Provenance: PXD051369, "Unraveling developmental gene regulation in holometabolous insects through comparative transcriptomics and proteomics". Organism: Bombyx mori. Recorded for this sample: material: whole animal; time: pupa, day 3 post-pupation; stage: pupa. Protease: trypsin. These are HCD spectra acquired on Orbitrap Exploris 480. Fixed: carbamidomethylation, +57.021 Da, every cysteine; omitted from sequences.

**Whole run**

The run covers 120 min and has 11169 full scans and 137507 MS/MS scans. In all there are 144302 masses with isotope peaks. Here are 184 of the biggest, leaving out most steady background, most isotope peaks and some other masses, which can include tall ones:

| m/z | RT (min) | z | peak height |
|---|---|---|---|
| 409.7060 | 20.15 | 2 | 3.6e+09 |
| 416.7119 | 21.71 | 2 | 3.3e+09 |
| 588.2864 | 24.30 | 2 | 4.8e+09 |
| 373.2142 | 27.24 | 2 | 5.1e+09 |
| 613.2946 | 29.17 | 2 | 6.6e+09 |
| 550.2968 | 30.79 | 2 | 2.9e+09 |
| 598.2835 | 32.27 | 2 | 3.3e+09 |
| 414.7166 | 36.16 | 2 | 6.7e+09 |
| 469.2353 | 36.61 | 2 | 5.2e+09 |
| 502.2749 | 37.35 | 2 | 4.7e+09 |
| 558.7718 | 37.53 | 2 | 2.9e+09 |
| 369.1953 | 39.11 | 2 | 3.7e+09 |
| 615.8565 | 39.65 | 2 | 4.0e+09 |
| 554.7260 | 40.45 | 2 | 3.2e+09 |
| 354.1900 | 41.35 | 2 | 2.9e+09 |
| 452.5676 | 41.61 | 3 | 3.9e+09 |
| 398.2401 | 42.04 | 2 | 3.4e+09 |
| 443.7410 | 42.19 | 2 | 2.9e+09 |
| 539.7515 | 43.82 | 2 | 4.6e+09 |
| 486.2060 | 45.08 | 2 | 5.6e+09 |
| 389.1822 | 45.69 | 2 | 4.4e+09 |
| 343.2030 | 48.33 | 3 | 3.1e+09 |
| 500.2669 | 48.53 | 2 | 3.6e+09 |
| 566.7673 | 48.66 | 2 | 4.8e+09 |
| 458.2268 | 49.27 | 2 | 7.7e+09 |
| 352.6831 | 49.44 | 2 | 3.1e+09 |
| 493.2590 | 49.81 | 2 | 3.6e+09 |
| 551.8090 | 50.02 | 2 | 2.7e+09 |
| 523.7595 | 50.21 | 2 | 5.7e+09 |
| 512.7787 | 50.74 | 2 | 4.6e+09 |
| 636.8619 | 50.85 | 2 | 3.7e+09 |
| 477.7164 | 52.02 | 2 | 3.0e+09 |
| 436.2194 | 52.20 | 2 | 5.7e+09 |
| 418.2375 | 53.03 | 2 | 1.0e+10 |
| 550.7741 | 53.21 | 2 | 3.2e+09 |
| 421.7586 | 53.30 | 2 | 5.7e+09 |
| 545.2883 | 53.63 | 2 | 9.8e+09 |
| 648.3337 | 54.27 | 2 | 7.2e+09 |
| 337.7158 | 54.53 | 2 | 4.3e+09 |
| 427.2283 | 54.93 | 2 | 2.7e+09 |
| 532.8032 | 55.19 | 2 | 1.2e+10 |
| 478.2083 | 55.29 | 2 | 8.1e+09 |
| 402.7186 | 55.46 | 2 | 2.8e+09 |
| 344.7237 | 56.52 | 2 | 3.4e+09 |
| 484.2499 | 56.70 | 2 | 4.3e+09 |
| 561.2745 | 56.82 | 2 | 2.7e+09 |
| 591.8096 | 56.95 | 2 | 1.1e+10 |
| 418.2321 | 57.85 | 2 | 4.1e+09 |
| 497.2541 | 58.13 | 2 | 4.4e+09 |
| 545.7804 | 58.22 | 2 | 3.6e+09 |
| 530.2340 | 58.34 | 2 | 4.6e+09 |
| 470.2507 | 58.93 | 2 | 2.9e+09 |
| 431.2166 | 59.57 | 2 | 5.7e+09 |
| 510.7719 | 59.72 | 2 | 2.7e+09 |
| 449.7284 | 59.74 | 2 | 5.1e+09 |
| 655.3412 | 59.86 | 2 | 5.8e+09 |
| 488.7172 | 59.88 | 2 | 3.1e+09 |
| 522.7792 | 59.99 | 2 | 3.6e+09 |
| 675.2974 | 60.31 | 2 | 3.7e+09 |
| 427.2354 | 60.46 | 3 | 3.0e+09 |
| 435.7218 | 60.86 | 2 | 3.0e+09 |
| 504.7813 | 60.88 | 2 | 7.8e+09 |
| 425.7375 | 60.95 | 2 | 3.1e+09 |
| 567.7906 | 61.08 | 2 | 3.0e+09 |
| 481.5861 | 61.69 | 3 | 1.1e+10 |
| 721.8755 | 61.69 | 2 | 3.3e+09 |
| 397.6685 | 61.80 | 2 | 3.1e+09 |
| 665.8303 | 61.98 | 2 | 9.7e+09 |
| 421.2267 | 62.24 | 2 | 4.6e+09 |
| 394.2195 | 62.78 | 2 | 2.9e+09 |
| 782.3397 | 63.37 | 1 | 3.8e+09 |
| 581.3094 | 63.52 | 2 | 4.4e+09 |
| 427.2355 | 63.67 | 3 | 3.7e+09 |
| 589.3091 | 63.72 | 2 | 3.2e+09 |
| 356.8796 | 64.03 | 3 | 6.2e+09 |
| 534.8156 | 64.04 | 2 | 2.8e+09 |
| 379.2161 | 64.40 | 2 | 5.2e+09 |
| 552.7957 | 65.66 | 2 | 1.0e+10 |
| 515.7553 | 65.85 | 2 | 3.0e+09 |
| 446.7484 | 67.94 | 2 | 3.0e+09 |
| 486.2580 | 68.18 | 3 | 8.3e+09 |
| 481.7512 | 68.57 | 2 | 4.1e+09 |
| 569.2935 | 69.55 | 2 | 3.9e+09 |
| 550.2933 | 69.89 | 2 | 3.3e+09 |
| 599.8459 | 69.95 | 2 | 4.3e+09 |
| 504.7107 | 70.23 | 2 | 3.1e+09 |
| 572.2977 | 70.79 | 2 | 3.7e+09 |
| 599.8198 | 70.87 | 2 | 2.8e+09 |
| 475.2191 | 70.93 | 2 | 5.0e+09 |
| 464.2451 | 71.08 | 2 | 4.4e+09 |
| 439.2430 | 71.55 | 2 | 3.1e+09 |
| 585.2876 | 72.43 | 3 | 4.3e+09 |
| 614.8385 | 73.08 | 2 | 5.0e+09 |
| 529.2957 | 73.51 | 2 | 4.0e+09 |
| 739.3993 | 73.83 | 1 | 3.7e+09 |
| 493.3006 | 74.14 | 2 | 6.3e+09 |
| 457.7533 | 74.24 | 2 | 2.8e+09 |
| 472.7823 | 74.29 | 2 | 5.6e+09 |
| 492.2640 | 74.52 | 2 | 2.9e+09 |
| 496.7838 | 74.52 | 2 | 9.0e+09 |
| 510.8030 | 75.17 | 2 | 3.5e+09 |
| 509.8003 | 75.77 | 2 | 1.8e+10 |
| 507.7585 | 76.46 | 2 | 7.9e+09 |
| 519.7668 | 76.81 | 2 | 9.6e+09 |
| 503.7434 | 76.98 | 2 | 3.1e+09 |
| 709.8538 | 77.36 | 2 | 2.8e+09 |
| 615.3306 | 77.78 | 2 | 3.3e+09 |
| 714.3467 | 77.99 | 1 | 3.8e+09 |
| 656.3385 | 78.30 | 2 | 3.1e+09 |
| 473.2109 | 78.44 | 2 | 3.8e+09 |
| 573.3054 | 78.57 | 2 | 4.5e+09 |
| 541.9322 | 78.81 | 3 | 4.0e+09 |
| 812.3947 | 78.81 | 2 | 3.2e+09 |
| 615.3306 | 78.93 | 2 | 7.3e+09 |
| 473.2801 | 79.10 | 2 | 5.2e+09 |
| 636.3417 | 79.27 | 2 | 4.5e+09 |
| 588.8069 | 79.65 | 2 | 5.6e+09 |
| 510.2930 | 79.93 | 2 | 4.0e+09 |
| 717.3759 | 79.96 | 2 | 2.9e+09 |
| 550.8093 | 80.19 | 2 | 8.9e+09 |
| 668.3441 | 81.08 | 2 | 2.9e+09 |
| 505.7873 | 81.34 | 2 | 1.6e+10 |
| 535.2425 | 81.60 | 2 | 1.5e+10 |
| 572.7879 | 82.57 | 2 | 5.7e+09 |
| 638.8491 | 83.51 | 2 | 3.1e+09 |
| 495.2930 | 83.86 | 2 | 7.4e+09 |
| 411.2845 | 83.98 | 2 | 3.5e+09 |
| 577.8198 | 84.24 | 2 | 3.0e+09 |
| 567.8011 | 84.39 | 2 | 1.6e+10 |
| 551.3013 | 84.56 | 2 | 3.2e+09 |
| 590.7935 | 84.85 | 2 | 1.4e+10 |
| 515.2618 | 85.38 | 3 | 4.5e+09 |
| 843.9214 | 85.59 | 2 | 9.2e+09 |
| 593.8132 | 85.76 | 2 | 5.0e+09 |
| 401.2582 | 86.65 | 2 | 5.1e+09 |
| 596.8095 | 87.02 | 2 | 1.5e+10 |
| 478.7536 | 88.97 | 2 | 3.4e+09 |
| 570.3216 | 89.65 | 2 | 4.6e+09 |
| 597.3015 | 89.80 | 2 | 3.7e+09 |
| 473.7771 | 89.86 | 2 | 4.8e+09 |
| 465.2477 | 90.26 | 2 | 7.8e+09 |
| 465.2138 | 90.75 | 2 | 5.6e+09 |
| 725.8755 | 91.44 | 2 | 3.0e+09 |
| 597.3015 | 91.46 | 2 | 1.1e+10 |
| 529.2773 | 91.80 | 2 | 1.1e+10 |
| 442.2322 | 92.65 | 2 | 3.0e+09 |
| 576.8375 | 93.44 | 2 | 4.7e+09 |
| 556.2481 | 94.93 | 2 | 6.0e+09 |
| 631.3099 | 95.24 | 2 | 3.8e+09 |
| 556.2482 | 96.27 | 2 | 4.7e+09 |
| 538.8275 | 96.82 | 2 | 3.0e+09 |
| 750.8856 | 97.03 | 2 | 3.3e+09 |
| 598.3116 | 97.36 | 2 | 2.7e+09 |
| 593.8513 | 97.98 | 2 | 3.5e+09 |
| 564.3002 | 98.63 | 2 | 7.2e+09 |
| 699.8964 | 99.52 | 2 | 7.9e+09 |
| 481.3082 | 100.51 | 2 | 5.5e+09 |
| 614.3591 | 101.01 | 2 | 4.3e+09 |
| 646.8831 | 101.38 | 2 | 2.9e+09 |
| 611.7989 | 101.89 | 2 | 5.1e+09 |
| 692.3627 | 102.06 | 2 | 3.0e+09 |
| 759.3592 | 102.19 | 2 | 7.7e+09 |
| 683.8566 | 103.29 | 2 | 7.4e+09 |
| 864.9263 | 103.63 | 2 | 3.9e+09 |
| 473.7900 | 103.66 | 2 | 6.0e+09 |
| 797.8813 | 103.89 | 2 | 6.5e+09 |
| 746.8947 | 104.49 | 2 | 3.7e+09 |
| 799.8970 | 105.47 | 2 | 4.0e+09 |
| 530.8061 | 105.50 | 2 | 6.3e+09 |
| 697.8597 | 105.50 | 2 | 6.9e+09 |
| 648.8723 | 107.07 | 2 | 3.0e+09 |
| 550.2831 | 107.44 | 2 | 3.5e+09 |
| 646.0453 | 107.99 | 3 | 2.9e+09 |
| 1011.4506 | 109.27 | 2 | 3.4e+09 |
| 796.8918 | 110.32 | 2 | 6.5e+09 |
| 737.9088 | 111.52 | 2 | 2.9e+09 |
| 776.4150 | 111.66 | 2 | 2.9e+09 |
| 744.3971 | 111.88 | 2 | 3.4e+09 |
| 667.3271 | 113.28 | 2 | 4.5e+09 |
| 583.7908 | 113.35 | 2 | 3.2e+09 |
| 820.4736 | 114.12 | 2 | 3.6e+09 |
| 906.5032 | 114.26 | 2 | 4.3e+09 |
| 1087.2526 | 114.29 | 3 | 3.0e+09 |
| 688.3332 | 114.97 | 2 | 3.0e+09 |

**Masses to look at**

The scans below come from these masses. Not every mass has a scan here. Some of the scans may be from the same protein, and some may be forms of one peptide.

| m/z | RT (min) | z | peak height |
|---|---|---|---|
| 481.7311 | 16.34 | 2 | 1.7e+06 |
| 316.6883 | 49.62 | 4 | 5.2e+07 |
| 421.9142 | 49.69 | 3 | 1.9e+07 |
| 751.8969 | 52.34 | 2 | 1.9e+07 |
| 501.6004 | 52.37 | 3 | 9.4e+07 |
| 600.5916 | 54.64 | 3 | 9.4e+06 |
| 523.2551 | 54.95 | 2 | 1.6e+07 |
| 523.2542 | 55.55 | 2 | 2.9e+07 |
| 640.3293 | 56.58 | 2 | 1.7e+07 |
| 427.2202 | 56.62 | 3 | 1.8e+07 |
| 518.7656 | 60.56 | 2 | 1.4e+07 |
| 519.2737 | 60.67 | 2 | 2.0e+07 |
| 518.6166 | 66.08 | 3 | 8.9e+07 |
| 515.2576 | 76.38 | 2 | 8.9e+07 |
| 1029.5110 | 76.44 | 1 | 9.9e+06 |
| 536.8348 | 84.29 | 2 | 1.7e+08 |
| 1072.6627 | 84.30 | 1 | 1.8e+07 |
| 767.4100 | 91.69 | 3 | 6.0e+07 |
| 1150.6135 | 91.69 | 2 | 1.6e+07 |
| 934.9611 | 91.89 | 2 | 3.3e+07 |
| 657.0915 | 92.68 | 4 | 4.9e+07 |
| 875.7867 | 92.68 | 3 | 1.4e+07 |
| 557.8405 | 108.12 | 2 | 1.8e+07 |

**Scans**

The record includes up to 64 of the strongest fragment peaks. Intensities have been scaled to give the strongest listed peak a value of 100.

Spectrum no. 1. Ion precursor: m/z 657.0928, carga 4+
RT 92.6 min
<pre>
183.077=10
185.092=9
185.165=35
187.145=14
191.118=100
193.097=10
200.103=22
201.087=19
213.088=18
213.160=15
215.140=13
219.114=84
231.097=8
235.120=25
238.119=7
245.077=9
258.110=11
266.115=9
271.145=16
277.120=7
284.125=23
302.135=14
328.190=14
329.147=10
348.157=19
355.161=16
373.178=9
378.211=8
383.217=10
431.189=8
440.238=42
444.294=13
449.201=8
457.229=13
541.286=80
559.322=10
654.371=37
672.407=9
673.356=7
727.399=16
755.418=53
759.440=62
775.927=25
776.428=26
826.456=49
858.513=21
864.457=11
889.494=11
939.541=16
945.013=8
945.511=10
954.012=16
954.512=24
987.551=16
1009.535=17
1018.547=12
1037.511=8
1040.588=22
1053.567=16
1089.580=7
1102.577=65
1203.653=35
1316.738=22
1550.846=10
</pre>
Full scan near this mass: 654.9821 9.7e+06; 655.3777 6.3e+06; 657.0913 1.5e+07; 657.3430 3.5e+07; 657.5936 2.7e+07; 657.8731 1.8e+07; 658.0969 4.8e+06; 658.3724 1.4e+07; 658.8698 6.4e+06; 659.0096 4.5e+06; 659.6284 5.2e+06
Assignments: [(383.217, "y3"), (440.238, "y4"), (541.286, "y5"), (271.145, "y5^2+"), (654.371, "y6"), (755.418, "y7"), (378.211, "y7^2+"), (826.456, "y8"), (939.541, "y9"), (1040.588, "y10"), (1203.653, "y11"), (1316.738, "y12"), (727.399, "y13^2+"), (1550.846, "y14"), (775.927, "y14^2+"), (889.494, "y16^2+"), (954.012, "y17^2+"), (1053.567, "y19^2+"), (219.114, "b2"), (348.157, "b3"), (449.201, "b4"), (945.013, "y17-18^2+"), (1009.535, "y18-17^2+"), (431.189, "b4-18"), (191.118, "a2"), (183.077, "int(AE-18)"), (187.145, "int(TI-28)"), (200.103, "int(AQ)"), (201.087, "int(AE)"), (213.088, "int(ET-18)"), (215.140, "int(TI)"), (231.097, "int(ET)"), (235.120, "int(PH)"), (258.110, "int(QE)"), (284.125, "int(AET-18)"), (302.135, "int(AET)"), (329.147, "int(AQE)"), (776.428, "y14^2+ iso1"), (945.511, "y17-18^2+ iso1"), (954.512, "y17^2+ iso1")]
Interpretation: FAETAAQELNPHLYTIATLTGHAR (confident)
Protein: Cytosol aminopeptidase domain-containing protein (101742623, A0A8R1WH99)

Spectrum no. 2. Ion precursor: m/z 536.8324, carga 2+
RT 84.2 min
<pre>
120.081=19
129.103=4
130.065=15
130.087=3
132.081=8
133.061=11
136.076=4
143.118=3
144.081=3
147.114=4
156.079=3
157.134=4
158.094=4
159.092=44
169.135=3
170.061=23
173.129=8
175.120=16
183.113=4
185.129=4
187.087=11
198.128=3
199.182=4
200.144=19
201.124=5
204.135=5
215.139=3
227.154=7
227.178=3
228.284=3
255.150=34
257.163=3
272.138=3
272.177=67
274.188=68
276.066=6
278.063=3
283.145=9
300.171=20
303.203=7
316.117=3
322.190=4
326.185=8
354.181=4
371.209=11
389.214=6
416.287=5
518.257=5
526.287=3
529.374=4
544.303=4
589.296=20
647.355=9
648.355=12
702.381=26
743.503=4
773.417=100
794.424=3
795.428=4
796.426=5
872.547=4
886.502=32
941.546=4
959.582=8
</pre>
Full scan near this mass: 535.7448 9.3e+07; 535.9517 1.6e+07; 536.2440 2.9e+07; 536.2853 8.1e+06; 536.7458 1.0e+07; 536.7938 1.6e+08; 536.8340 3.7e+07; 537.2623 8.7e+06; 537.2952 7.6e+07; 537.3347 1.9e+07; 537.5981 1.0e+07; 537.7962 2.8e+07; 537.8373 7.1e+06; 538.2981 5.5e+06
Assignments: [(147.114, "y1"), (204.135, "y2"), (303.203, "y3"), (416.287, "y4"), (529.374, "y5"), (743.503, "y7"), (872.547, "y8"), (959.582, "y9"), (201.124, "b2"), (544.303, "b5"), (129.103, "y1-18"), (130.087, "y1-17"), (183.113, "b2-18"), (526.287, "b5-18"), (173.129, "a2")]
Interpretation: ISETLLLVGK (probable)
Protein: Cytosol aminopeptidase domain-containing protein (101742623, A0A8R1WH99)
Probable co-eluting peptide: WLALAEDVR, 2+, precursor 536.79. Ions: y1 175.120, y2 274.188, b2 300.171, b3 371.209, y3 389.214, y4 518.257, y5 589.296, y6 702.381, y7 773.417, y8 886.502

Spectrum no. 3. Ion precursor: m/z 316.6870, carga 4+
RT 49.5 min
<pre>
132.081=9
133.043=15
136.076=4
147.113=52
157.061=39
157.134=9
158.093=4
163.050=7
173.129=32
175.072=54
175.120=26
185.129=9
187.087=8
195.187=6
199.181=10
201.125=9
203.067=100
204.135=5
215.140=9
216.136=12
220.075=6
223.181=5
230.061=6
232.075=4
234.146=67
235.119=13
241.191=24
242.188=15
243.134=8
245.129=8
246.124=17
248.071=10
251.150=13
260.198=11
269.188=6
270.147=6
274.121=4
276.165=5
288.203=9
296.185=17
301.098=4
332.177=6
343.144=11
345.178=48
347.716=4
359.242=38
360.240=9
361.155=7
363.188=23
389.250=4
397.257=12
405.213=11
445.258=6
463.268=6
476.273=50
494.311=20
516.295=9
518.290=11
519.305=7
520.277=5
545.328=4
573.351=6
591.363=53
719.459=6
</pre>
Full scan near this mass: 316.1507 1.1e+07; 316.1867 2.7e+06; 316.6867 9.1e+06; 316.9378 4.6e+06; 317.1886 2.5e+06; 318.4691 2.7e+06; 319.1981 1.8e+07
Assignments: [(147.113, "y1"), (260.198, "y2"), (397.257, "y3"), (494.311, "y4"), (591.363, "y5"), (296.185, "y5^2+"), (719.459, "y6"), (232.075, "b2"), (242.188, "y2-18"), (301.098, "b3-18"), (133.043, "imm. C(cam)")]
Interpretation: ACSILKPPHLK (confident)
Protein: Cytosol aminopeptidase domain-containing protein (101742623, A0A8R1WH99)

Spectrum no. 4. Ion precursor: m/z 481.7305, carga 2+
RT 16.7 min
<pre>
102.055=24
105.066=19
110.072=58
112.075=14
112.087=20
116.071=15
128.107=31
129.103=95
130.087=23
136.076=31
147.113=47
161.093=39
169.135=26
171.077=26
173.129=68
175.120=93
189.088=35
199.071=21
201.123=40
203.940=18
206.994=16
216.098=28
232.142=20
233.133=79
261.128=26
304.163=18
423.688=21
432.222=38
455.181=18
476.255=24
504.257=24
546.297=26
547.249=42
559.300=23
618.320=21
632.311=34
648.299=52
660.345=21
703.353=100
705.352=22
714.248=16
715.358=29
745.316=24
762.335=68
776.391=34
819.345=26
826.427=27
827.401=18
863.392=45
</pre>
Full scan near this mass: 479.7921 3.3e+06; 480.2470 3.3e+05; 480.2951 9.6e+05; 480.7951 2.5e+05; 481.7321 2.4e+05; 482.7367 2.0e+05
Assignments: [(175.120, "y1"), (232.142, "y2"), (432.222, "y4"), (547.249, "y5"), (648.299, "y6"), (762.335, "y7"), (863.392, "y8"), (201.123, "b2"), (745.316, "y7-17"), (423.688, "y8-17^2+"), (173.129, "a2"), (102.055, "imm. E"), (112.087, "imm. R-17")]
Interpretation: VTNTDAEGR (confident)
Protein: Cytosol aminopeptidase domain-containing protein (101742623, A0A8R1WH99)

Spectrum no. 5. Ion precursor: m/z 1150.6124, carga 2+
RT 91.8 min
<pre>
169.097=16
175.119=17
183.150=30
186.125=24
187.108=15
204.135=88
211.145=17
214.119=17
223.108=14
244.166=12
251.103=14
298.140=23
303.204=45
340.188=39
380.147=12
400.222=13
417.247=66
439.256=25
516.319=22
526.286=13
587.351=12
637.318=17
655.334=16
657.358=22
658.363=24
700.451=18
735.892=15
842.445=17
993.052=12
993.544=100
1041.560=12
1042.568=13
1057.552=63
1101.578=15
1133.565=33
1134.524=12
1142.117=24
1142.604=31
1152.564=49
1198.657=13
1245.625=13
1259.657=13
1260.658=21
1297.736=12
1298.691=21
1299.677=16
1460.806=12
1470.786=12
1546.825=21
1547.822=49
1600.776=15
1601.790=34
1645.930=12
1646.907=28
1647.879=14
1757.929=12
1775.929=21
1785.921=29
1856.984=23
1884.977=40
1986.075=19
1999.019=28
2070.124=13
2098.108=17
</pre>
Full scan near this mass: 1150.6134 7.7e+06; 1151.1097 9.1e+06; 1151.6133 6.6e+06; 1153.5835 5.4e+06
Assignments: [(204.135, "y2"), (303.204, "y3"), (417.247, "y4"), (516.319, "y5"), (587.351, "y6"), (1041.560, "y10"), (1546.825, "y14"), (993.052, "y18^2+"), (1057.552, "y19^2+"), (187.108, "b2"), (526.286, "b5"), (655.334, "b6"), (1259.657, "b11"), (1600.776, "b14"), (186.125, "y2-18"), (400.222, "y4-17"), (1757.929, "y16-17"), (169.097, "b2-18"), (298.140, "b3-18"), (637.318, "b6-18"), (1142.117, "precursor-17^2+"), (340.188, "int(EPI)"), (439.256, "int(PIEV)"), (1042.568, "y10 iso1")]
Interpretation: VSEPIEVSYVRPEDLAVNVGK (confident)
Protein: Cytosol aminopeptidase domain-containing protein (101742623, A0A8R1WH99)

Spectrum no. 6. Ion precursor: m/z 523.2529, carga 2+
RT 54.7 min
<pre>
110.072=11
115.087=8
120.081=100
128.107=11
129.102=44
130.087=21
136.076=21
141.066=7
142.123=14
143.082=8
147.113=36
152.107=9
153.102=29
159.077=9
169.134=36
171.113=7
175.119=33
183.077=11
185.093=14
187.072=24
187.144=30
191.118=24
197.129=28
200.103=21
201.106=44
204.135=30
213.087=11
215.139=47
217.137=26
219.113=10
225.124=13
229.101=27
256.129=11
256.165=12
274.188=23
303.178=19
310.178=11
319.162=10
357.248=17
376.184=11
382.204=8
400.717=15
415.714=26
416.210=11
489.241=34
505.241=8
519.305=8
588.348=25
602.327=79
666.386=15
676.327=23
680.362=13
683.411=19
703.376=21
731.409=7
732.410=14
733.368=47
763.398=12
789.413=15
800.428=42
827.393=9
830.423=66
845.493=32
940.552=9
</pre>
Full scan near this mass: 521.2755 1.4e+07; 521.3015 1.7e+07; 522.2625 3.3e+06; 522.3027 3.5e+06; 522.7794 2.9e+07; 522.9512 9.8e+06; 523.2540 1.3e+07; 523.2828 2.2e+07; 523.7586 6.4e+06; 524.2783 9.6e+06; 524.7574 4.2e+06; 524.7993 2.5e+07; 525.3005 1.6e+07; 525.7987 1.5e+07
Assignments: [(147.113, "y1"), (310.178, "y2"), (680.362, "y6"), (827.393, "y7"), (219.113, "b2"), (129.102, "y1-18"), (130.087, "y1-17"), (763.398, "y7-64"), (201.106, "b2-18"), (191.118, "a2"), (120.081, "imm. F"), (136.076, "imm. Y")]
Interpretation: FAM(ox)ADALYK (probable)
Protein: Cytosol aminopeptidase domain-containing protein (101742623, A0A8R1WH99)

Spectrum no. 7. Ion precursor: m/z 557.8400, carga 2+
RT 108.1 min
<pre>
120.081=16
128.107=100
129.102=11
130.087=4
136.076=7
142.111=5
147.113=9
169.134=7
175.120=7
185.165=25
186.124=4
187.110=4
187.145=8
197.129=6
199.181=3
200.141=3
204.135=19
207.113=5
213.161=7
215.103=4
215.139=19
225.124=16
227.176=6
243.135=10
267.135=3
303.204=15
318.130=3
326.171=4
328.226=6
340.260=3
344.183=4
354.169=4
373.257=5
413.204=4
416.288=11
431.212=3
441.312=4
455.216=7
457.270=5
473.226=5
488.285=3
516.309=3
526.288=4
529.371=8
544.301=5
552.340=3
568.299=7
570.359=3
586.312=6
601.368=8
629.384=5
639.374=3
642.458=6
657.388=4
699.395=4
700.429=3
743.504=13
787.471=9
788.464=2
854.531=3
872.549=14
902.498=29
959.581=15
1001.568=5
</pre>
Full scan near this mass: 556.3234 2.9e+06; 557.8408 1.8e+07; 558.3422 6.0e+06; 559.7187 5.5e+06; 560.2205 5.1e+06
Relative to scan 2, this peptide measures about 42.02 Da heavier. Recurring here: scan 2's y1, y2, y3, y4, y5, y7, y8 and y9. Moved by the same mass: that scan's b2 to 243.135, b5 to 586.312.
Assignments: [(147.113, "y1"), (204.135, "y2"), (303.204, "y3"), (416.288, "y4"), (529.371, "y5"), (642.458, "y6"), (743.504, "y7"), (872.549, "y8"), (959.581, "y9"), (243.135, "b2"), (473.226, "b4"), (586.312, "b5"), (699.395, "b6"), (129.102, "y1-18"), (130.087, "y1-17"), (186.124, "y2-18"), (187.110, "y2-17"), (854.531, "y8-18"), (225.124, "b2-18"), (354.169, "b3-18"), (455.216, "b4-18"), (568.299, "b5-18"), (128.107, "a1"), (215.139, "a2"), (344.183, "a3"), (185.165, "int(LV-28)"), (199.181, "int(LL-28)"), (213.161, "int(LV)"), (227.176, "int(LL)"), (318.130, "int(SET)"), (328.226, "int(TLL)"), (340.260, "int(LLL)"), (431.212, "int(SETL)"), (441.312, "int(TLLL)"), (457.270, "int(ETLL)")]
Interpretation: (ac)-ISETLLLVGK (probable)
Protein: Cytosol aminopeptidase domain-containing protein (101742623, A0A8R1WH99)

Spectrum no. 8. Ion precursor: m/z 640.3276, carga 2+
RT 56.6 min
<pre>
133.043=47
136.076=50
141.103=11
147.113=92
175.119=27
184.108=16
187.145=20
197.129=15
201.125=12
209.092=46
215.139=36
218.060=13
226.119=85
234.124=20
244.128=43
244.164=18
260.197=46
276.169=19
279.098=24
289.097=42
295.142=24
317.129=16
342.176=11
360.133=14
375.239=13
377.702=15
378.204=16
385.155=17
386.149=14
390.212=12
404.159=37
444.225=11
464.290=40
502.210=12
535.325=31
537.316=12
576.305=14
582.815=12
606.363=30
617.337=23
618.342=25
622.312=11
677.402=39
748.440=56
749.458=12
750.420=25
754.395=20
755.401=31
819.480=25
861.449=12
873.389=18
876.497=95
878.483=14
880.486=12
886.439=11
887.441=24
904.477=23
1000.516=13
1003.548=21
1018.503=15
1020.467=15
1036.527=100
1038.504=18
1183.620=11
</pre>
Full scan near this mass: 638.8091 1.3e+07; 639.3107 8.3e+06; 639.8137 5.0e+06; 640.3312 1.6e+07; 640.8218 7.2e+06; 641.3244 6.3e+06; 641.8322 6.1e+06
Assignments: [(147.113, "y1"), (260.197, "y2"), (464.290, "y4"), (535.325, "y5"), (606.363, "y6"), (677.402, "y7"), (748.440, "y8"), (819.480, "y9"), (876.497, "y10"), (1036.527, "y11"), (582.815, "y12^2+"), (244.128, "b2"), (404.159, "b3"), (873.389, "b10"), (1020.467, "b11"), (226.119, "b2-18"), (386.149, "b3-18"), (218.060, "int(CG)"), (289.097, "int(CGA)"), (360.133, "int(CGAA)"), (133.043, "imm. C(cam)")]
Interpretation: DKCGAAAAAGFLK (confident)
Protein: Cytosol aminopeptidase domain-containing protein (101742623, A0A8R1WH99)

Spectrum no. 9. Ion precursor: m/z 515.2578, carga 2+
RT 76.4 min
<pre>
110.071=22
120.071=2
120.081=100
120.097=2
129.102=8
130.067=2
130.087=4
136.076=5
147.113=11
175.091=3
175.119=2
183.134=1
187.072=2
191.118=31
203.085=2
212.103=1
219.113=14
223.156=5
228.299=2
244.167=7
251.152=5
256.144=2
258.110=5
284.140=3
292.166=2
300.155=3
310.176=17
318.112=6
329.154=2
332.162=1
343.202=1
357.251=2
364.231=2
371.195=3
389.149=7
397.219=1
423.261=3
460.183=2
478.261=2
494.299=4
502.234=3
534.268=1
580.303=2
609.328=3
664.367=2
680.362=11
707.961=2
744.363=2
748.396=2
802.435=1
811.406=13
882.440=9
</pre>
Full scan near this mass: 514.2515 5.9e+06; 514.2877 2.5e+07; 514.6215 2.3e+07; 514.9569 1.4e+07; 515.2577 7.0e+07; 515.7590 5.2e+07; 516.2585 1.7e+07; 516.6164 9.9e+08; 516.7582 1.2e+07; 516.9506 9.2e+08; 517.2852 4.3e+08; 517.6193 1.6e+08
Relative to scan 6, the neutral mass is about 15.99 Da lighter. Recurring here: scan 6's b2, y1, y2 and y6. Moved by the same mass: that scan's y7 to 811.406.
Assignments: [(147.113, "y1"), (310.176, "y2"), (423.261, "y3"), (494.299, "y4"), (609.328, "y5"), (680.362, "y6"), (811.406, "y7"), (882.440, "y8"), (219.113, "b2"), (129.102, "y1-18"), (130.087, "y1-17"), (292.166, "y2-18"), (191.118, "a2"), (175.091, "int(AM-28)"), (187.072, "int(AD)"), (203.085, "int(AM)"), (258.110, "int(ADA)"), (300.155, "int(DAL)"), (318.112, "int(MAD)"), (371.195, "int(ADAL)"), (389.149, "int(AMAD)"), (120.081, "imm. F"), (136.076, "imm. Y")]
Interpretation: FAMADALYK (confident)
Protein: Cytosol aminopeptidase domain-containing protein (101742623, A0A8R1WH99)

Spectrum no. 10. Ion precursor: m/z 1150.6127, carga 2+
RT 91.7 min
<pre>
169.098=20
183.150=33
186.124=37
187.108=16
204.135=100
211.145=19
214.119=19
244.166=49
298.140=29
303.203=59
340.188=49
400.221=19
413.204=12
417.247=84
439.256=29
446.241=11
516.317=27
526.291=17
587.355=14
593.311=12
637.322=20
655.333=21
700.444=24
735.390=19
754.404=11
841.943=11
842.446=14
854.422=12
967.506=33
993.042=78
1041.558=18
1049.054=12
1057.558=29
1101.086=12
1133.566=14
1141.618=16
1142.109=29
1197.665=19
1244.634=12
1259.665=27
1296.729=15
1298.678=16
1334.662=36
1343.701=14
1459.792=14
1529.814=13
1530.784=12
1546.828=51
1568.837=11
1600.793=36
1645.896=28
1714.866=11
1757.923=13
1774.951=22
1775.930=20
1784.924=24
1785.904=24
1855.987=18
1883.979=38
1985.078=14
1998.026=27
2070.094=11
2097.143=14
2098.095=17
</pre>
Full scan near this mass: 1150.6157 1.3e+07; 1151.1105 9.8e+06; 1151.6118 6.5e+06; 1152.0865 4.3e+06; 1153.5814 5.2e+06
The same precursor as scan 5 and at about the same time. Recurring here: scan 5's y3, y4, y5, y6, y10, y14, y18^2+ and y19^2+.
Assignments: [(204.135, "y2"), (303.203, "y3"), (417.247, "y4"), (516.317, "y5"), (587.355, "y6"), (700.444, "y7"), (1041.558, "y10"), (1197.665, "y11"), (1296.729, "y12"), (1459.792, "y13"), (1546.828, "y14"), (1645.896, "y15"), (1774.951, "y16"), (1985.078, "y18"), (993.042, "y18^2+"), (1057.558, "y19^2+"), (1101.086, "y20^2+"), (187.108, "b2"), (413.204, "b4"), (526.291, "b5"), (655.333, "b6"), (754.404, "b7"), (1259.665, "b11"), (1600.793, "b14"), (1784.924, "b16"), (1883.979, "b17"), (1998.026, "b18"), (1049.054, "b19^2+"), (186.124, "y2-18"), (400.221, "y4-17"), (1529.814, "y14-17"), (1757.923, "y16-17"), (169.098, "b2-18"), (298.140, "b3-18"), (637.322, "b6-18"), (1855.987, "a17"), (1141.618, "precursor-18^2+"), (1142.109, "precursor-17^2+"), (183.150, "int(PI-28)"), (211.145, "int(PI)"), (214.119, "int(VN)"), (340.188, "int(EPI)"), (439.256, "int(PIEV)")]
Interpretation: VSEPIEVSYVRPEDLAVNVGK (confident)
Protein: Cytosol aminopeptidase domain-containing protein (101742623, A0A8R1WH99)

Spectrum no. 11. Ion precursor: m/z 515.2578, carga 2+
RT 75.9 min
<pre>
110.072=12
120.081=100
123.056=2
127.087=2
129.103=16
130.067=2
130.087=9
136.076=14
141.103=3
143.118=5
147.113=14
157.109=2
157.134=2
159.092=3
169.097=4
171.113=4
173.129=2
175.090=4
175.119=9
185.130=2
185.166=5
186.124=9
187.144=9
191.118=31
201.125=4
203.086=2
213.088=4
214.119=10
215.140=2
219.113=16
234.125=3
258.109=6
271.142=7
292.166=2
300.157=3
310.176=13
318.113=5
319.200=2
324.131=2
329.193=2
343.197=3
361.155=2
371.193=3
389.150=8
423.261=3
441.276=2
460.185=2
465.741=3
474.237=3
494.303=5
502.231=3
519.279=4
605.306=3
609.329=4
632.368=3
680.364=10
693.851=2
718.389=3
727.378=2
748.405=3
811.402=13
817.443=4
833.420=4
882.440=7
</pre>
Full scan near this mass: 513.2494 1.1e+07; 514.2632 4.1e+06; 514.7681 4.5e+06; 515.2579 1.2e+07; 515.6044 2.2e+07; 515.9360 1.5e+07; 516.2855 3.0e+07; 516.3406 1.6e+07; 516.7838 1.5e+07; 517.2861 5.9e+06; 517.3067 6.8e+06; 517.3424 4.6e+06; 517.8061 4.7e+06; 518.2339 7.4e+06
Same precursor as scan 9. Shared peaks include that scan's y1, y2, y3, y4, y5, y6, y7 and y8.
Assignments: [(147.113, "y1"), (310.176, "y2"), (423.261, "y3"), (494.303, "y4"), (609.329, "y5"), (680.364, "y6"), (811.402, "y7"), (882.440, "y8"), (219.113, "b2"), (129.103, "y1-18"), (130.087, "y1-17"), (292.166, "y2-18"), (191.118, "a2"), (157.134, "int(AL-28)"), (175.090, "int(AM-28)"), (185.130, "int(AL)"), (203.086, "int(AM)"), (258.109, "int(ADA)"), (300.157, "int(DAL)"), (318.113, "int(MAD)"), (371.193, "int(ADAL)"), (389.150, "int(AMAD)"), (120.081, "imm. F"), (136.076, "imm. Y")]
Interpretation: FAMADALYK (confident)
Protein: Cytosol aminopeptidase domain-containing protein (101742623, A0A8R1WH99)

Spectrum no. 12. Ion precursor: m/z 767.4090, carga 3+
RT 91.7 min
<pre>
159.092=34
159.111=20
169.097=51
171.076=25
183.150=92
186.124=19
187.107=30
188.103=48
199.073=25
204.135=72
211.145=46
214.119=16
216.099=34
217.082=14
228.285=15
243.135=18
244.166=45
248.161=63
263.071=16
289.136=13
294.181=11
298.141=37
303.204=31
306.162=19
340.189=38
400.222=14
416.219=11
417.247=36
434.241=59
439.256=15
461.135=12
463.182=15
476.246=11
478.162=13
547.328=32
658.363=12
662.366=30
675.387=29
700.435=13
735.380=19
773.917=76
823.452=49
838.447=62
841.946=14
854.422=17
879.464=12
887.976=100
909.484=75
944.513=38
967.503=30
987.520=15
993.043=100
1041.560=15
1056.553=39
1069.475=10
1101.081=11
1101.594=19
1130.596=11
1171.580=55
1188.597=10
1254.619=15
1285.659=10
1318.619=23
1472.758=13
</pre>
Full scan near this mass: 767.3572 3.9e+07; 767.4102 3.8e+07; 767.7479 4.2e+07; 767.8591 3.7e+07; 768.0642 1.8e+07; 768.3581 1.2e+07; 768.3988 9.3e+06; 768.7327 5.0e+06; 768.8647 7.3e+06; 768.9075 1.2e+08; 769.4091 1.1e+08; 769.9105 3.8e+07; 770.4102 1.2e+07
Same neutral mass as scan 5, at another charge and at about the same time. The peaks in common include scan 5's b2, y2, y3, y4, y10 and y18^2+.
Assignments: [(204.135, "y2"), (303.204, "y3"), (417.247, "y4"), (294.181, "y6^2+"), (700.435, "y7"), (944.513, "y9"), (1041.560, "y10"), (773.917, "y14^2+"), (823.452, "y15^2+"), (887.976, "y16^2+"), (993.043, "y18^2+"), (662.366, "y18^3+"), (1101.081, "y20^2+"), (187.107, "b2"), (186.124, "y2-18"), (400.222, "y4-17"), (879.464, "y16-17^2+"), (169.097, "b2-18"), (298.141, "b3-18"), (159.111, "a2"), (340.189, "int(EPI)"), (439.256, "int(PIEV)")]
Interpretation: VSEPIEVSYVRPEDLAVNVGK (confident)
Protein: Cytosol aminopeptidase domain-containing protein (101742623, A0A8R1WH99)
Probable co-eluting peptide: NTM(ox)DFAYQLWTK, 2+, precursor 767.36. Ions: b2 216.099, y2 248.161, y3 434.241, b4 478.162, y4 547.328, y5 675.387, y6 838.447, y7 909.484, y8 1056.553, y9 1171.580, y10 1318.619

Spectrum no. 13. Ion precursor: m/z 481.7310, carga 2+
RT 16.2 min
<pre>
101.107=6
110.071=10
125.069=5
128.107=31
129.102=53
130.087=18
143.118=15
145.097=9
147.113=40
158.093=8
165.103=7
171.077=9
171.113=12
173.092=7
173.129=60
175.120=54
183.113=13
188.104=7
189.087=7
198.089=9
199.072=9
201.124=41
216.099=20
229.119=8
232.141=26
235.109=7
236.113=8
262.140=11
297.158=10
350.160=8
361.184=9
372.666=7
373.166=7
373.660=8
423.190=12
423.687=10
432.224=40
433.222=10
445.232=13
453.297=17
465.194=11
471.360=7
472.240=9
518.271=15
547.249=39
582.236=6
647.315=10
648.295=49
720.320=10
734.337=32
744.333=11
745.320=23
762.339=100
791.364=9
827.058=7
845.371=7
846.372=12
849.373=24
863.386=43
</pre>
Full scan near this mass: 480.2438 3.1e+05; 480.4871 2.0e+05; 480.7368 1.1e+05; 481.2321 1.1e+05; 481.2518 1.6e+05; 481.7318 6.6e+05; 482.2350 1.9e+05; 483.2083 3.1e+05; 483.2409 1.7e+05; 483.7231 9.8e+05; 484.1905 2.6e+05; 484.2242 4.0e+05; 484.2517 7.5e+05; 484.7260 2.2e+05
The same precursor as scan 4. Recurring here: that scan's b2, y1, y2, y4, y5, y6, y7 and y8.
Assignments: [(175.120, "y1"), (232.141, "y2"), (361.184, "y3"), (432.224, "y4"), (547.249, "y5"), (648.295, "y6"), (762.339, "y7"), (863.386, "y8"), (201.124, "b2"), (158.093, "y1-17"), (744.333, "y7-18"), (745.320, "y7-17"), (372.666, "y7-18^2+"), (845.371, "y8-18"), (423.190, "y8-18^2+"), (423.687, "y8-17^2+"), (183.113, "b2-18"), (297.158, "b3-18"), (173.129, "a2"), (188.104, "int(TN-28)"), (198.089, "int(TN-18)"), (216.099, "int(TN)")]
Interpretation: VTNTDAEGR (confident)
Protein: Cytosol aminopeptidase domain-containing protein (101742623, A0A8R1WH99)

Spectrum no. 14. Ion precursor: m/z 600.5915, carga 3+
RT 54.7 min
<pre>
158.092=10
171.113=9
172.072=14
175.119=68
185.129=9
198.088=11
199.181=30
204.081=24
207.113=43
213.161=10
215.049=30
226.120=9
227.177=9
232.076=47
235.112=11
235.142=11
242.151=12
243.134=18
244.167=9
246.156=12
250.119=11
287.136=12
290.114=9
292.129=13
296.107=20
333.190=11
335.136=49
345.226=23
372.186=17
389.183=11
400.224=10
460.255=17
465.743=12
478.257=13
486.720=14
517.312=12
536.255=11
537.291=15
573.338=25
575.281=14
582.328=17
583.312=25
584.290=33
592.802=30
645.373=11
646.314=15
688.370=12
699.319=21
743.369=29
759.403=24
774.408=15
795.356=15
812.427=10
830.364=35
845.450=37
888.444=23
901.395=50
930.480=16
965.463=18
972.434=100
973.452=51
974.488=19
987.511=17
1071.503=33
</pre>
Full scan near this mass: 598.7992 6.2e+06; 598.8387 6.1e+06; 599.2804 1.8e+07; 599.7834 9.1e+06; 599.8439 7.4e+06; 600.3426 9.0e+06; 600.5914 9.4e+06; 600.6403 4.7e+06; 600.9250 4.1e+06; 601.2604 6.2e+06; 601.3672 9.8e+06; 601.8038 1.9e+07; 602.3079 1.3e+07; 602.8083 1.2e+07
Assignments: [(175.119, "y1"), (246.156, "y2"), (333.190, "y3"), (584.290, "y5"), (699.319, "y6"), (830.364, "y7"), (901.395, "y8"), (972.434, "y9"), (486.720, "y9^2+"), (1071.503, "y10"), (536.255, "y10^2+"), (232.076, "b2"), (158.092, "y1-17"), (204.081, "a2"), (242.151, "int(VAA)"), (335.136, "int(YGN)")]
Interpretation: ACYGNYVAAMDNHSAR (confident)
Protein: Cytosol aminopeptidase domain-containing protein (101742623, A0A8R1WH99)

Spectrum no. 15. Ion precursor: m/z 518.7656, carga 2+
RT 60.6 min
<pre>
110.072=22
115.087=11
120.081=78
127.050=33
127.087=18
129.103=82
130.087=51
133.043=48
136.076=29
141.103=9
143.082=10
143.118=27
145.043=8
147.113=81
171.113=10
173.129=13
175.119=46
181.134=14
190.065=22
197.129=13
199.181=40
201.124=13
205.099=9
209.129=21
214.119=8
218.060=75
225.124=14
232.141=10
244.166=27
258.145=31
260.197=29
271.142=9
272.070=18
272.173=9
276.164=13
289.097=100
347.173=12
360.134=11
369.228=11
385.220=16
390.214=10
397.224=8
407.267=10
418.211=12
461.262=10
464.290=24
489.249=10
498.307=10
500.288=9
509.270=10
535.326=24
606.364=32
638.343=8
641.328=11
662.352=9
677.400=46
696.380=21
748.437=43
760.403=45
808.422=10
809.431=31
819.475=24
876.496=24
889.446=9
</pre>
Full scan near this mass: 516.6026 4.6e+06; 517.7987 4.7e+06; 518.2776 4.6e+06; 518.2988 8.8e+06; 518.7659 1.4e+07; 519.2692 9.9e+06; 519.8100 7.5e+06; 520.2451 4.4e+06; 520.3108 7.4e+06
Relative to scan 8, this peptide measures about 243.12 Da lighter. Recurring here: that scan's y2, y4, y5, y6, y7, y8, y9 and y10.
Assignments: [(147.113, "y1"), (260.197, "y2"), (407.267, "y3"), (464.290, "y4"), (535.326, "y5"), (606.364, "y6"), (677.400, "y7"), (748.437, "y8"), (819.475, "y9"), (876.496, "y10"), (218.060, "b2"), (289.097, "b3"), (360.134, "b4"), (129.103, "y1-18"), (130.087, "y1-17"), (133.043, "a1"), (190.065, "a2"), (115.087, "int(AA-28)"), (143.082, "int(AA)"), (205.099, "int(GF)"), (214.119, "int(AAA)"), (271.142, "int(GAAA)"), (347.173, "int(AAGF)"), (120.081, "imm. F")]
Interpretation: CGAAAAAGFLK (confident)
Protein: Cytosol aminopeptidase domain-containing protein (101742623, A0A8R1WH99)

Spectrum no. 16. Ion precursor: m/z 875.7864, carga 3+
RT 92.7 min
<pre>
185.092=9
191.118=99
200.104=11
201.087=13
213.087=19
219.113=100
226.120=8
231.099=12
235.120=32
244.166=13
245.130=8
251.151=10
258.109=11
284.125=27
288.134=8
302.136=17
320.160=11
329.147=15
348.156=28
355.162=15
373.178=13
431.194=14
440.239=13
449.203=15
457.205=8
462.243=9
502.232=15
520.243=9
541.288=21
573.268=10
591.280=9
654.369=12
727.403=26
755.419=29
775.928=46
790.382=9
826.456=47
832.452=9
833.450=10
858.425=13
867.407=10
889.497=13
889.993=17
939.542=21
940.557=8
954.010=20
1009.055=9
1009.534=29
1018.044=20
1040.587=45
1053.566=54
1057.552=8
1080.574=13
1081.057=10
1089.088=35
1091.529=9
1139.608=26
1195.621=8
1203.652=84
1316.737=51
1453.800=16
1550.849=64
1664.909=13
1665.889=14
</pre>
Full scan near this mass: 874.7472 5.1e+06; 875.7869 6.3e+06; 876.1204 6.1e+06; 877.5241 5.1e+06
Same neutral mass as scan 1, at another charge and at about the same time. Shared peaks include that scan's y11, y12, y13^2+, y14, y14^2+, y16^2+, y17^2+ and y19^2+.
Assignments: [(440.239, "y4"), (541.288, "y5"), (654.369, "y6"), (755.419, "y7"), (826.456, "y8"), (939.542, "y9"), (1040.587, "y10"), (1203.652, "y11"), (1316.737, "y12"), (1453.800, "y13"), (727.403, "y13^2+"), (1550.849, "y14"), (775.928, "y14^2+"), (1664.909, "y15"), (889.497, "y16^2+"), (954.010, "y17^2+"), (1018.044, "y18^2+"), (1053.566, "y19^2+"), (1089.088, "y20^2+"), (1139.608, "y21^2+"), (219.113, "b2"), (348.156, "b3"), (449.203, "b4"), (520.243, "b5"), (591.280, "b6"), (1009.534, "y18-17^2+"), (1080.574, "y20-17^2+"), (1195.621, "y22-17^2+"), (431.194, "b4-18"), (502.232, "b5-18"), (573.268, "b6-18"), (191.118, "a2"), (320.160, "a3"), (200.104, "int(AQ)"), (201.087, "int(AE)"), (213.087, "int(ET-18)"), (231.099, "int(ET)"), (235.120, "int(PH)"), (251.151, "int(HL)"), (258.109, "int(QE)"), (284.125, "int(AET-18)"), (302.136, "int(AET)"), (329.147, "int(AQE)"), (889.993, "y16^2+ iso1")]
Interpretation: FAETAAQELNPHLYTIATLTGHAR (confident)
Protein: Cytosol aminopeptidase domain-containing protein (101742623, A0A8R1WH99)

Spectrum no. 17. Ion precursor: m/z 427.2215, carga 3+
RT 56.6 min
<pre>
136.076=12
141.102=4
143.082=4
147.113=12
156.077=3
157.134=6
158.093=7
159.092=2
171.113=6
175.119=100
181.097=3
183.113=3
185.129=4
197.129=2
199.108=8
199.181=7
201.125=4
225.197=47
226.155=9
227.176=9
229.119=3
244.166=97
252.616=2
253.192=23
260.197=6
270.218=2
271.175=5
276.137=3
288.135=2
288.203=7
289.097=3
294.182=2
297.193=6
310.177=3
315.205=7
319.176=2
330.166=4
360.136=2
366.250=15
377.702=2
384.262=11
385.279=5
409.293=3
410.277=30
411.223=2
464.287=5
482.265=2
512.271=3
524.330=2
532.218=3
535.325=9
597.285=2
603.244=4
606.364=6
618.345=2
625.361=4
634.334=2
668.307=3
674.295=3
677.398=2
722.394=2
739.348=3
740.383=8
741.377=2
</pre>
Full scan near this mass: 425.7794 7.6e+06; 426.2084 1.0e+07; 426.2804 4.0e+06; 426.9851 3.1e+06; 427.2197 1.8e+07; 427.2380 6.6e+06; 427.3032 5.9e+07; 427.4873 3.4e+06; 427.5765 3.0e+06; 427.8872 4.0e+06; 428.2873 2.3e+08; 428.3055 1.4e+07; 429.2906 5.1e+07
The same neutral mass as scan 8, in a different charge state and at about the same time. The peaks in common include that scan's y1, y2, y4, y5, y6 and y7.
Assignments: [(147.113, "y1"), (260.197, "y2"), (464.287, "y4"), (535.325, "y5"), (606.364, "y6"), (677.398, "y7"), (532.218, "b5"), (674.295, "b7")]
Interpretation: DKCGAAAAAGFLK (probable)
Protein: Cytosol aminopeptidase domain-containing protein (101742623, A0A8R1WH99)

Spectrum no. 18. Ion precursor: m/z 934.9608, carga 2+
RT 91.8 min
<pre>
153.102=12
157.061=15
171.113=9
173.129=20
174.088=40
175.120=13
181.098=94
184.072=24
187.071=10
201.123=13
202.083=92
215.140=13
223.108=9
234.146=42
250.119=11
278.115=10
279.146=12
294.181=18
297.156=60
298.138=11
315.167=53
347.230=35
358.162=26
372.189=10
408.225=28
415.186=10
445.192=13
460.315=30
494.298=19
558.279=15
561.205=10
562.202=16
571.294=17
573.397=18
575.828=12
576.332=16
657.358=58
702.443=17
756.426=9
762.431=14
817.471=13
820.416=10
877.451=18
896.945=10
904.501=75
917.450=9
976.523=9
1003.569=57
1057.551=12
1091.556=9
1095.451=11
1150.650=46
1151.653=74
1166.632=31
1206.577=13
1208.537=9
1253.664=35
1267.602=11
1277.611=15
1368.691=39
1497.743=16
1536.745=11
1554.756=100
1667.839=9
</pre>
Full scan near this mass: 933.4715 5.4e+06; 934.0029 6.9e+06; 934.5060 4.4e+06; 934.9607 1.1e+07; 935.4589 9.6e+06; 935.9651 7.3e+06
Assignments: [(234.146, "y2"), (347.230, "y3"), (460.315, "y4"), (573.397, "y5"), (702.443, "y6"), (817.471, "y7"), (904.501, "y8"), (1003.569, "y9"), (1166.632, "y10"), (1253.664, "y11"), (1368.691, "y12"), (1497.743, "y13"), (1554.756, "y14"), (1667.839, "y15"), (202.083, "b2"), (315.167, "b3"), (372.189, "b4"), (1536.745, "y14-18"), (184.072, "b2-18"), (297.156, "b3-18"), (298.138, "b3-17"), (174.088, "a2"), (171.113, "int(IG)"), (173.129, "int(SI-28)"), (187.071, "int(GE)"), (201.123, "int(SI)"), (358.162, "int(DEL)"), (415.186, "int(IGED)"), (445.192, "int(SDEL)")]
Interpretation: NSIGEDSYVSDELLLSK (confident)
Protein: Cytosol aminopeptidase domain-containing protein (101742623, A0A8R1WH99)

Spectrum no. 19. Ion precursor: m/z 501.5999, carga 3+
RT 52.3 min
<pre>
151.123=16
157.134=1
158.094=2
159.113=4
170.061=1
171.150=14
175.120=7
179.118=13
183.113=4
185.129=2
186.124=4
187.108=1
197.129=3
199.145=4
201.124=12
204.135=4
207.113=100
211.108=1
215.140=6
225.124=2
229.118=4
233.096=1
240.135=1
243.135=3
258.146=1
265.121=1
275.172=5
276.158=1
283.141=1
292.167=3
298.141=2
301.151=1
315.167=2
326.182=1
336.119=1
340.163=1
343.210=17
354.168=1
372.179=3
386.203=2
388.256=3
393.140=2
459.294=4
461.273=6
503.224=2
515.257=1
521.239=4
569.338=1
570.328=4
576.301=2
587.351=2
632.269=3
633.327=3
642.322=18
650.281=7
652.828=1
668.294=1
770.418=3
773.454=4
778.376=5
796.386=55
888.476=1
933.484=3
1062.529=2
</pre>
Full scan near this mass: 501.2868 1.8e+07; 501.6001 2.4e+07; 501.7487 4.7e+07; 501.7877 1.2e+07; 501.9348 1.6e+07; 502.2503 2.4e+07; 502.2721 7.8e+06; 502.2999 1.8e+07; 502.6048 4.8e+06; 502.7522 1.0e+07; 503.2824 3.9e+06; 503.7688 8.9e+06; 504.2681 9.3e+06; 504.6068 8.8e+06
Assignments: [(175.120, "y1"), (343.210, "y3"), (642.322, "y6"), (770.418, "y7"), (933.484, "y8"), (1062.529, "y9"), (652.828, "y11^2+"), (199.145, "b2"), (158.094, "y1-17"), (326.182, "y3-17"), (171.150, "a2")]
Interpretation: VVEIEYKPSDPAR (confident)
Protein: Cytosol aminopeptidase domain-containing protein (101742623, A0A8R1WH99)

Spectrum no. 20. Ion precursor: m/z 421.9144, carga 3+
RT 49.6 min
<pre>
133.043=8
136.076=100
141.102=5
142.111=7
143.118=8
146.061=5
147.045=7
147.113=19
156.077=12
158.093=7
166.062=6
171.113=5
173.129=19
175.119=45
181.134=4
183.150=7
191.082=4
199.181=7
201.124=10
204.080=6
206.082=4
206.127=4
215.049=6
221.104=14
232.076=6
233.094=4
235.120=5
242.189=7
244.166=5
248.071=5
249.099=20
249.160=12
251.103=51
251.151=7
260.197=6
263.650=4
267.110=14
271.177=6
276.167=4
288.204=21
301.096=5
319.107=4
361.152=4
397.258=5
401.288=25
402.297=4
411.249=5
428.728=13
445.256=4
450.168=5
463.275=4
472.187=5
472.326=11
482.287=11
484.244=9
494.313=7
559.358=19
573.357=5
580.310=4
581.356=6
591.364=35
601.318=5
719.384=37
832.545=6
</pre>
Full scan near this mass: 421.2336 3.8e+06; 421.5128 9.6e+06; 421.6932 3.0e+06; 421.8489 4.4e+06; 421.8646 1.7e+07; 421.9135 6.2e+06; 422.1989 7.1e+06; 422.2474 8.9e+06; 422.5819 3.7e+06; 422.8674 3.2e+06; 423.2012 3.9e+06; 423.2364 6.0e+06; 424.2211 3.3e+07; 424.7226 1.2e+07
The same neutral mass as scan 3, in a different charge state and at about the same time. The peaks in common include scan 3's b2, y1, y2, y3, y4 and y5.
Assignments: [(147.113, "y1"), (260.197, "y2"), (397.258, "y3"), (494.313, "y4"), (591.364, "y5"), (832.545, "y7"), (232.076, "b2"), (319.107, "b3"), (242.189, "y2-18"), (301.096, "b3-18"), (204.080, "a2"), (133.043, "imm. C(cam)")]
Interpretation: ACSILKPPHLK (probable)
Protein: Cytosol aminopeptidase domain-containing protein (101742623, A0A8R1WH99)

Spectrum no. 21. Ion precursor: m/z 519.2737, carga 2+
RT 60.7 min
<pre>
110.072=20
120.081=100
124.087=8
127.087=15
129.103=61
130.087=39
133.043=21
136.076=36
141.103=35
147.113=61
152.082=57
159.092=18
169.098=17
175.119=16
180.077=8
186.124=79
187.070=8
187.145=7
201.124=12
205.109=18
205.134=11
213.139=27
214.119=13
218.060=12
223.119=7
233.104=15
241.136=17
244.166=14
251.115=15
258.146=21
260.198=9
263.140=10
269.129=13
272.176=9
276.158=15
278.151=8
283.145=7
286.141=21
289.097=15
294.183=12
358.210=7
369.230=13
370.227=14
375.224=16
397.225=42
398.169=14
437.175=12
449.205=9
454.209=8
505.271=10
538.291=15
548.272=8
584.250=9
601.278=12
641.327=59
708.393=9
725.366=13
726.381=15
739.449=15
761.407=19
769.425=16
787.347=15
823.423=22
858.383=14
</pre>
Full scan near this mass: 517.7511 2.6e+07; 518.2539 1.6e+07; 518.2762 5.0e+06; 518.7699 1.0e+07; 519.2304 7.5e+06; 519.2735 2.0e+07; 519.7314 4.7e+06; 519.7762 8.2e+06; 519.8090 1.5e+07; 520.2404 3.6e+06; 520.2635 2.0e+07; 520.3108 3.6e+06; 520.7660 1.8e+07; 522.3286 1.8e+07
Assignments: none
Interpretation: not identified

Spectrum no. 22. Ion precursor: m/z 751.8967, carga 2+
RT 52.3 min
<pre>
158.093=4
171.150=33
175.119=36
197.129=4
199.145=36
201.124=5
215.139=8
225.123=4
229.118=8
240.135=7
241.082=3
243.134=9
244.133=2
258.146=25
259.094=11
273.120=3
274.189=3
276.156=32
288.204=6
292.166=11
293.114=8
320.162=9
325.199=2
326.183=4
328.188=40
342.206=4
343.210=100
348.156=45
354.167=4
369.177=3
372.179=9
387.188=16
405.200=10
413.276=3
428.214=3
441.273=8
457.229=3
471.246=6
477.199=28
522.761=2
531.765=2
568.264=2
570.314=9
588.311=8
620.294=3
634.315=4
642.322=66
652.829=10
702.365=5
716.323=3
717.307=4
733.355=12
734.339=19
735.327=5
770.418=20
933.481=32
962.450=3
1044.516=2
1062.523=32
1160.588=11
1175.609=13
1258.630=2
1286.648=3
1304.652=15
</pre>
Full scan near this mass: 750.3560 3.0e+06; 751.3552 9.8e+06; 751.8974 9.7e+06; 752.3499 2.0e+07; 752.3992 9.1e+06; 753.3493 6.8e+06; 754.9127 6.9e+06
The same neutral mass as scan 19, in a different charge state and at about the same time. The peaks in common include scan 19's b2, y1, y3, y6, y7, y8, y9 and y11^2+.
Assignments: [(175.119, "y1"), (343.210, "y3"), (642.322, "y6"), (770.418, "y7"), (933.481, "y8"), (1062.523, "y9"), (531.765, "y9^2+"), (1175.609, "y10"), (588.311, "y10^2+"), (1304.652, "y11"), (652.829, "y11^2+"), (702.365, "y12^2+"), (199.145, "b2"), (328.188, "b3"), (441.273, "b4"), (570.314, "b5"), (1160.588, "b10"), (158.093, "y1-17"), (325.199, "y3-18"), (326.183, "y3-17"), (1044.516, "y9-18"), (522.761, "y9-18^2+"), (1286.648, "y11-18"), (171.150, "a2"), (413.276, "a4"), (201.124, "int(VE-28)"), (215.139, "int(EI-28)"), (225.123, "int(EI-18)"), (229.118, "int(VE)"), (243.134, "int(EI)"), (292.166, "int(YK)"), (293.114, "int(EY)"), (342.206, "int(VEI)"), (354.167, "int(EIE-18)"), (372.179, "int(EIE)"), (428.214, "int(KPSD)"), (471.246, "int(VEIE)")]
Interpretation: VVEIEYKPSDPAR (confident)
Protein: Cytosol aminopeptidase domain-containing protein (101742623, A0A8R1WH99)

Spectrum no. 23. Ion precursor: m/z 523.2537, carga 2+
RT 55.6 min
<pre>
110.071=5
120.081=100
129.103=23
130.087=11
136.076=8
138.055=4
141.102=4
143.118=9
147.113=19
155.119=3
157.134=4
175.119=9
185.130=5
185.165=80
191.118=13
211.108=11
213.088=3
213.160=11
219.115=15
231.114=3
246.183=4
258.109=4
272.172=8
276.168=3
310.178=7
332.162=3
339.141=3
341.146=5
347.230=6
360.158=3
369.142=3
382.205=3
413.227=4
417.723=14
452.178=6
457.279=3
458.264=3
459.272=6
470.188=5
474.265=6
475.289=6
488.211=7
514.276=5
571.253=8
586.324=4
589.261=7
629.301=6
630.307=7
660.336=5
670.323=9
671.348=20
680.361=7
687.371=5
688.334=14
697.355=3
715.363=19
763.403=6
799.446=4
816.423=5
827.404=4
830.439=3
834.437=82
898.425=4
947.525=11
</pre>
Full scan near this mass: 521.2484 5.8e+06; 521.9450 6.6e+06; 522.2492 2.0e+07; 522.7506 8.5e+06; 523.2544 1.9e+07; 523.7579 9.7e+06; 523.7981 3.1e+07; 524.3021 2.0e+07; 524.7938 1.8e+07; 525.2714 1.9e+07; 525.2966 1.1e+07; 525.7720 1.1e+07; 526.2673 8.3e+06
Same precursor as scan 6. Recurring here: scan 6's b2, y1, y2, y6 and y7.
Assignments: [(147.113, "y1"), (310.178, "y2"), (680.361, "y6"), (827.404, "y7"), (898.425, "y8"), (219.115, "b2"), (129.103, "y1-18"), (130.087, "y1-17"), (763.403, "y7-64"), (834.437, "y8-64"), (191.118, "a2"), (258.109, "int(ADA)"), (120.081, "imm. F"), (136.076, "imm. Y")]
Interpretation: FAM(ox)ADALYK (confident)
Protein: Cytosol aminopeptidase domain-containing protein (101742623, A0A8R1WH99)

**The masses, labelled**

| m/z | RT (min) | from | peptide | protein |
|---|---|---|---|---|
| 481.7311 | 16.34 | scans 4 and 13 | VTNTDAEGR | Cytosol aminopeptidase domain-containing protein (A0A8R1WH99) |
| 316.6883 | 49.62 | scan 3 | ACSILKPPHLK | Cytosol aminopeptidase domain-containing protein (A0A8R1WH99) |
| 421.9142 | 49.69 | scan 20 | ACSILKPPHLK | Cytosol aminopeptidase domain-containing protein (A0A8R1WH99) |
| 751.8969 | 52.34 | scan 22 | VVEIEYKPSDPAR | Cytosol aminopeptidase domain-containing protein (A0A8R1WH99) |
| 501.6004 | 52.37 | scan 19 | VVEIEYKPSDPAR | Cytosol aminopeptidase domain-containing protein (A0A8R1WH99) |
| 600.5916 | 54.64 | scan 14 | ACYGNYVAAMDNHSAR | Cytosol aminopeptidase domain-containing protein (A0A8R1WH99) |
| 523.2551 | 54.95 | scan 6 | FAM(ox)ADALYK | Cytosol aminopeptidase domain-containing protein (A0A8R1WH99) |
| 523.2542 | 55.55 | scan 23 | FAM(ox)ADALYK | Cytosol aminopeptidase domain-containing protein (A0A8R1WH99) |
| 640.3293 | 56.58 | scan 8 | DKCGAAAAAGFLK | Cytosol aminopeptidase domain-containing protein (A0A8R1WH99) |
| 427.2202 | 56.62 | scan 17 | DKCGAAAAAGFLK | Cytosol aminopeptidase domain-containing protein (A0A8R1WH99) |
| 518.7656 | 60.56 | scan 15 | CGAAAAAGFLK | Cytosol aminopeptidase domain-containing protein (A0A8R1WH99) |
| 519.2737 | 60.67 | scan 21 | unknown | - |
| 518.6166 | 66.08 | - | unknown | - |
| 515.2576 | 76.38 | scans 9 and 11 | FAMADALYK | Cytosol aminopeptidase domain-containing protein (A0A8R1WH99) |
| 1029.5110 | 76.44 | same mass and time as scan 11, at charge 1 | FAMADALYK | Cytosol aminopeptidase domain-containing protein (A0A8R1WH99) |
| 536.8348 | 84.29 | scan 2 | ISETLLLVGK | Cytosol aminopeptidase domain-containing protein (A0A8R1WH99) |
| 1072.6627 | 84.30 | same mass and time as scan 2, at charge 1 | ISETLLLVGK | Cytosol aminopeptidase domain-containing protein (A0A8R1WH99) |
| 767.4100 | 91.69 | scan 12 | VSEPIEVSYVRPEDLAVNVGK | Cytosol aminopeptidase domain-containing protein (A0A8R1WH99) |
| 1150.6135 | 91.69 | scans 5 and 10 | VSEPIEVSYVRPEDLAVNVGK | Cytosol aminopeptidase domain-containing protein (A0A8R1WH99) |
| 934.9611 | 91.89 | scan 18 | NSIGEDSYVSDELLLSK | Cytosol aminopeptidase domain-containing protein (A0A8R1WH99) |
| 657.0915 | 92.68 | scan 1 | FAETAAQELNPHLYTIATLTGHAR | Cytosol aminopeptidase domain-containing protein (A0A8R1WH99) |
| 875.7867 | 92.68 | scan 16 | FAETAAQELNPHLYTIATLTGHAR | Cytosol aminopeptidase domain-containing protein (A0A8R1WH99) |
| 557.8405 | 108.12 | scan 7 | (ac)-ISETLLLVGK | Cytosol aminopeptidase domain-containing protein (A0A8R1WH99) |

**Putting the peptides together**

- Scans 1, 2, 3, 4, 5, 6, 7, 8, 9, 10, 11, 12, 13, 14, 15, 16, 17, 18, 19, 20, 22 and 23: 11 peptides of Cytosol aminopeptidase domain-containing protein (101742623, A0A8R1WH99). These scans cover residues 247-269, 292-315, 325-341, 348-405 and 420-440 of its 510 residues.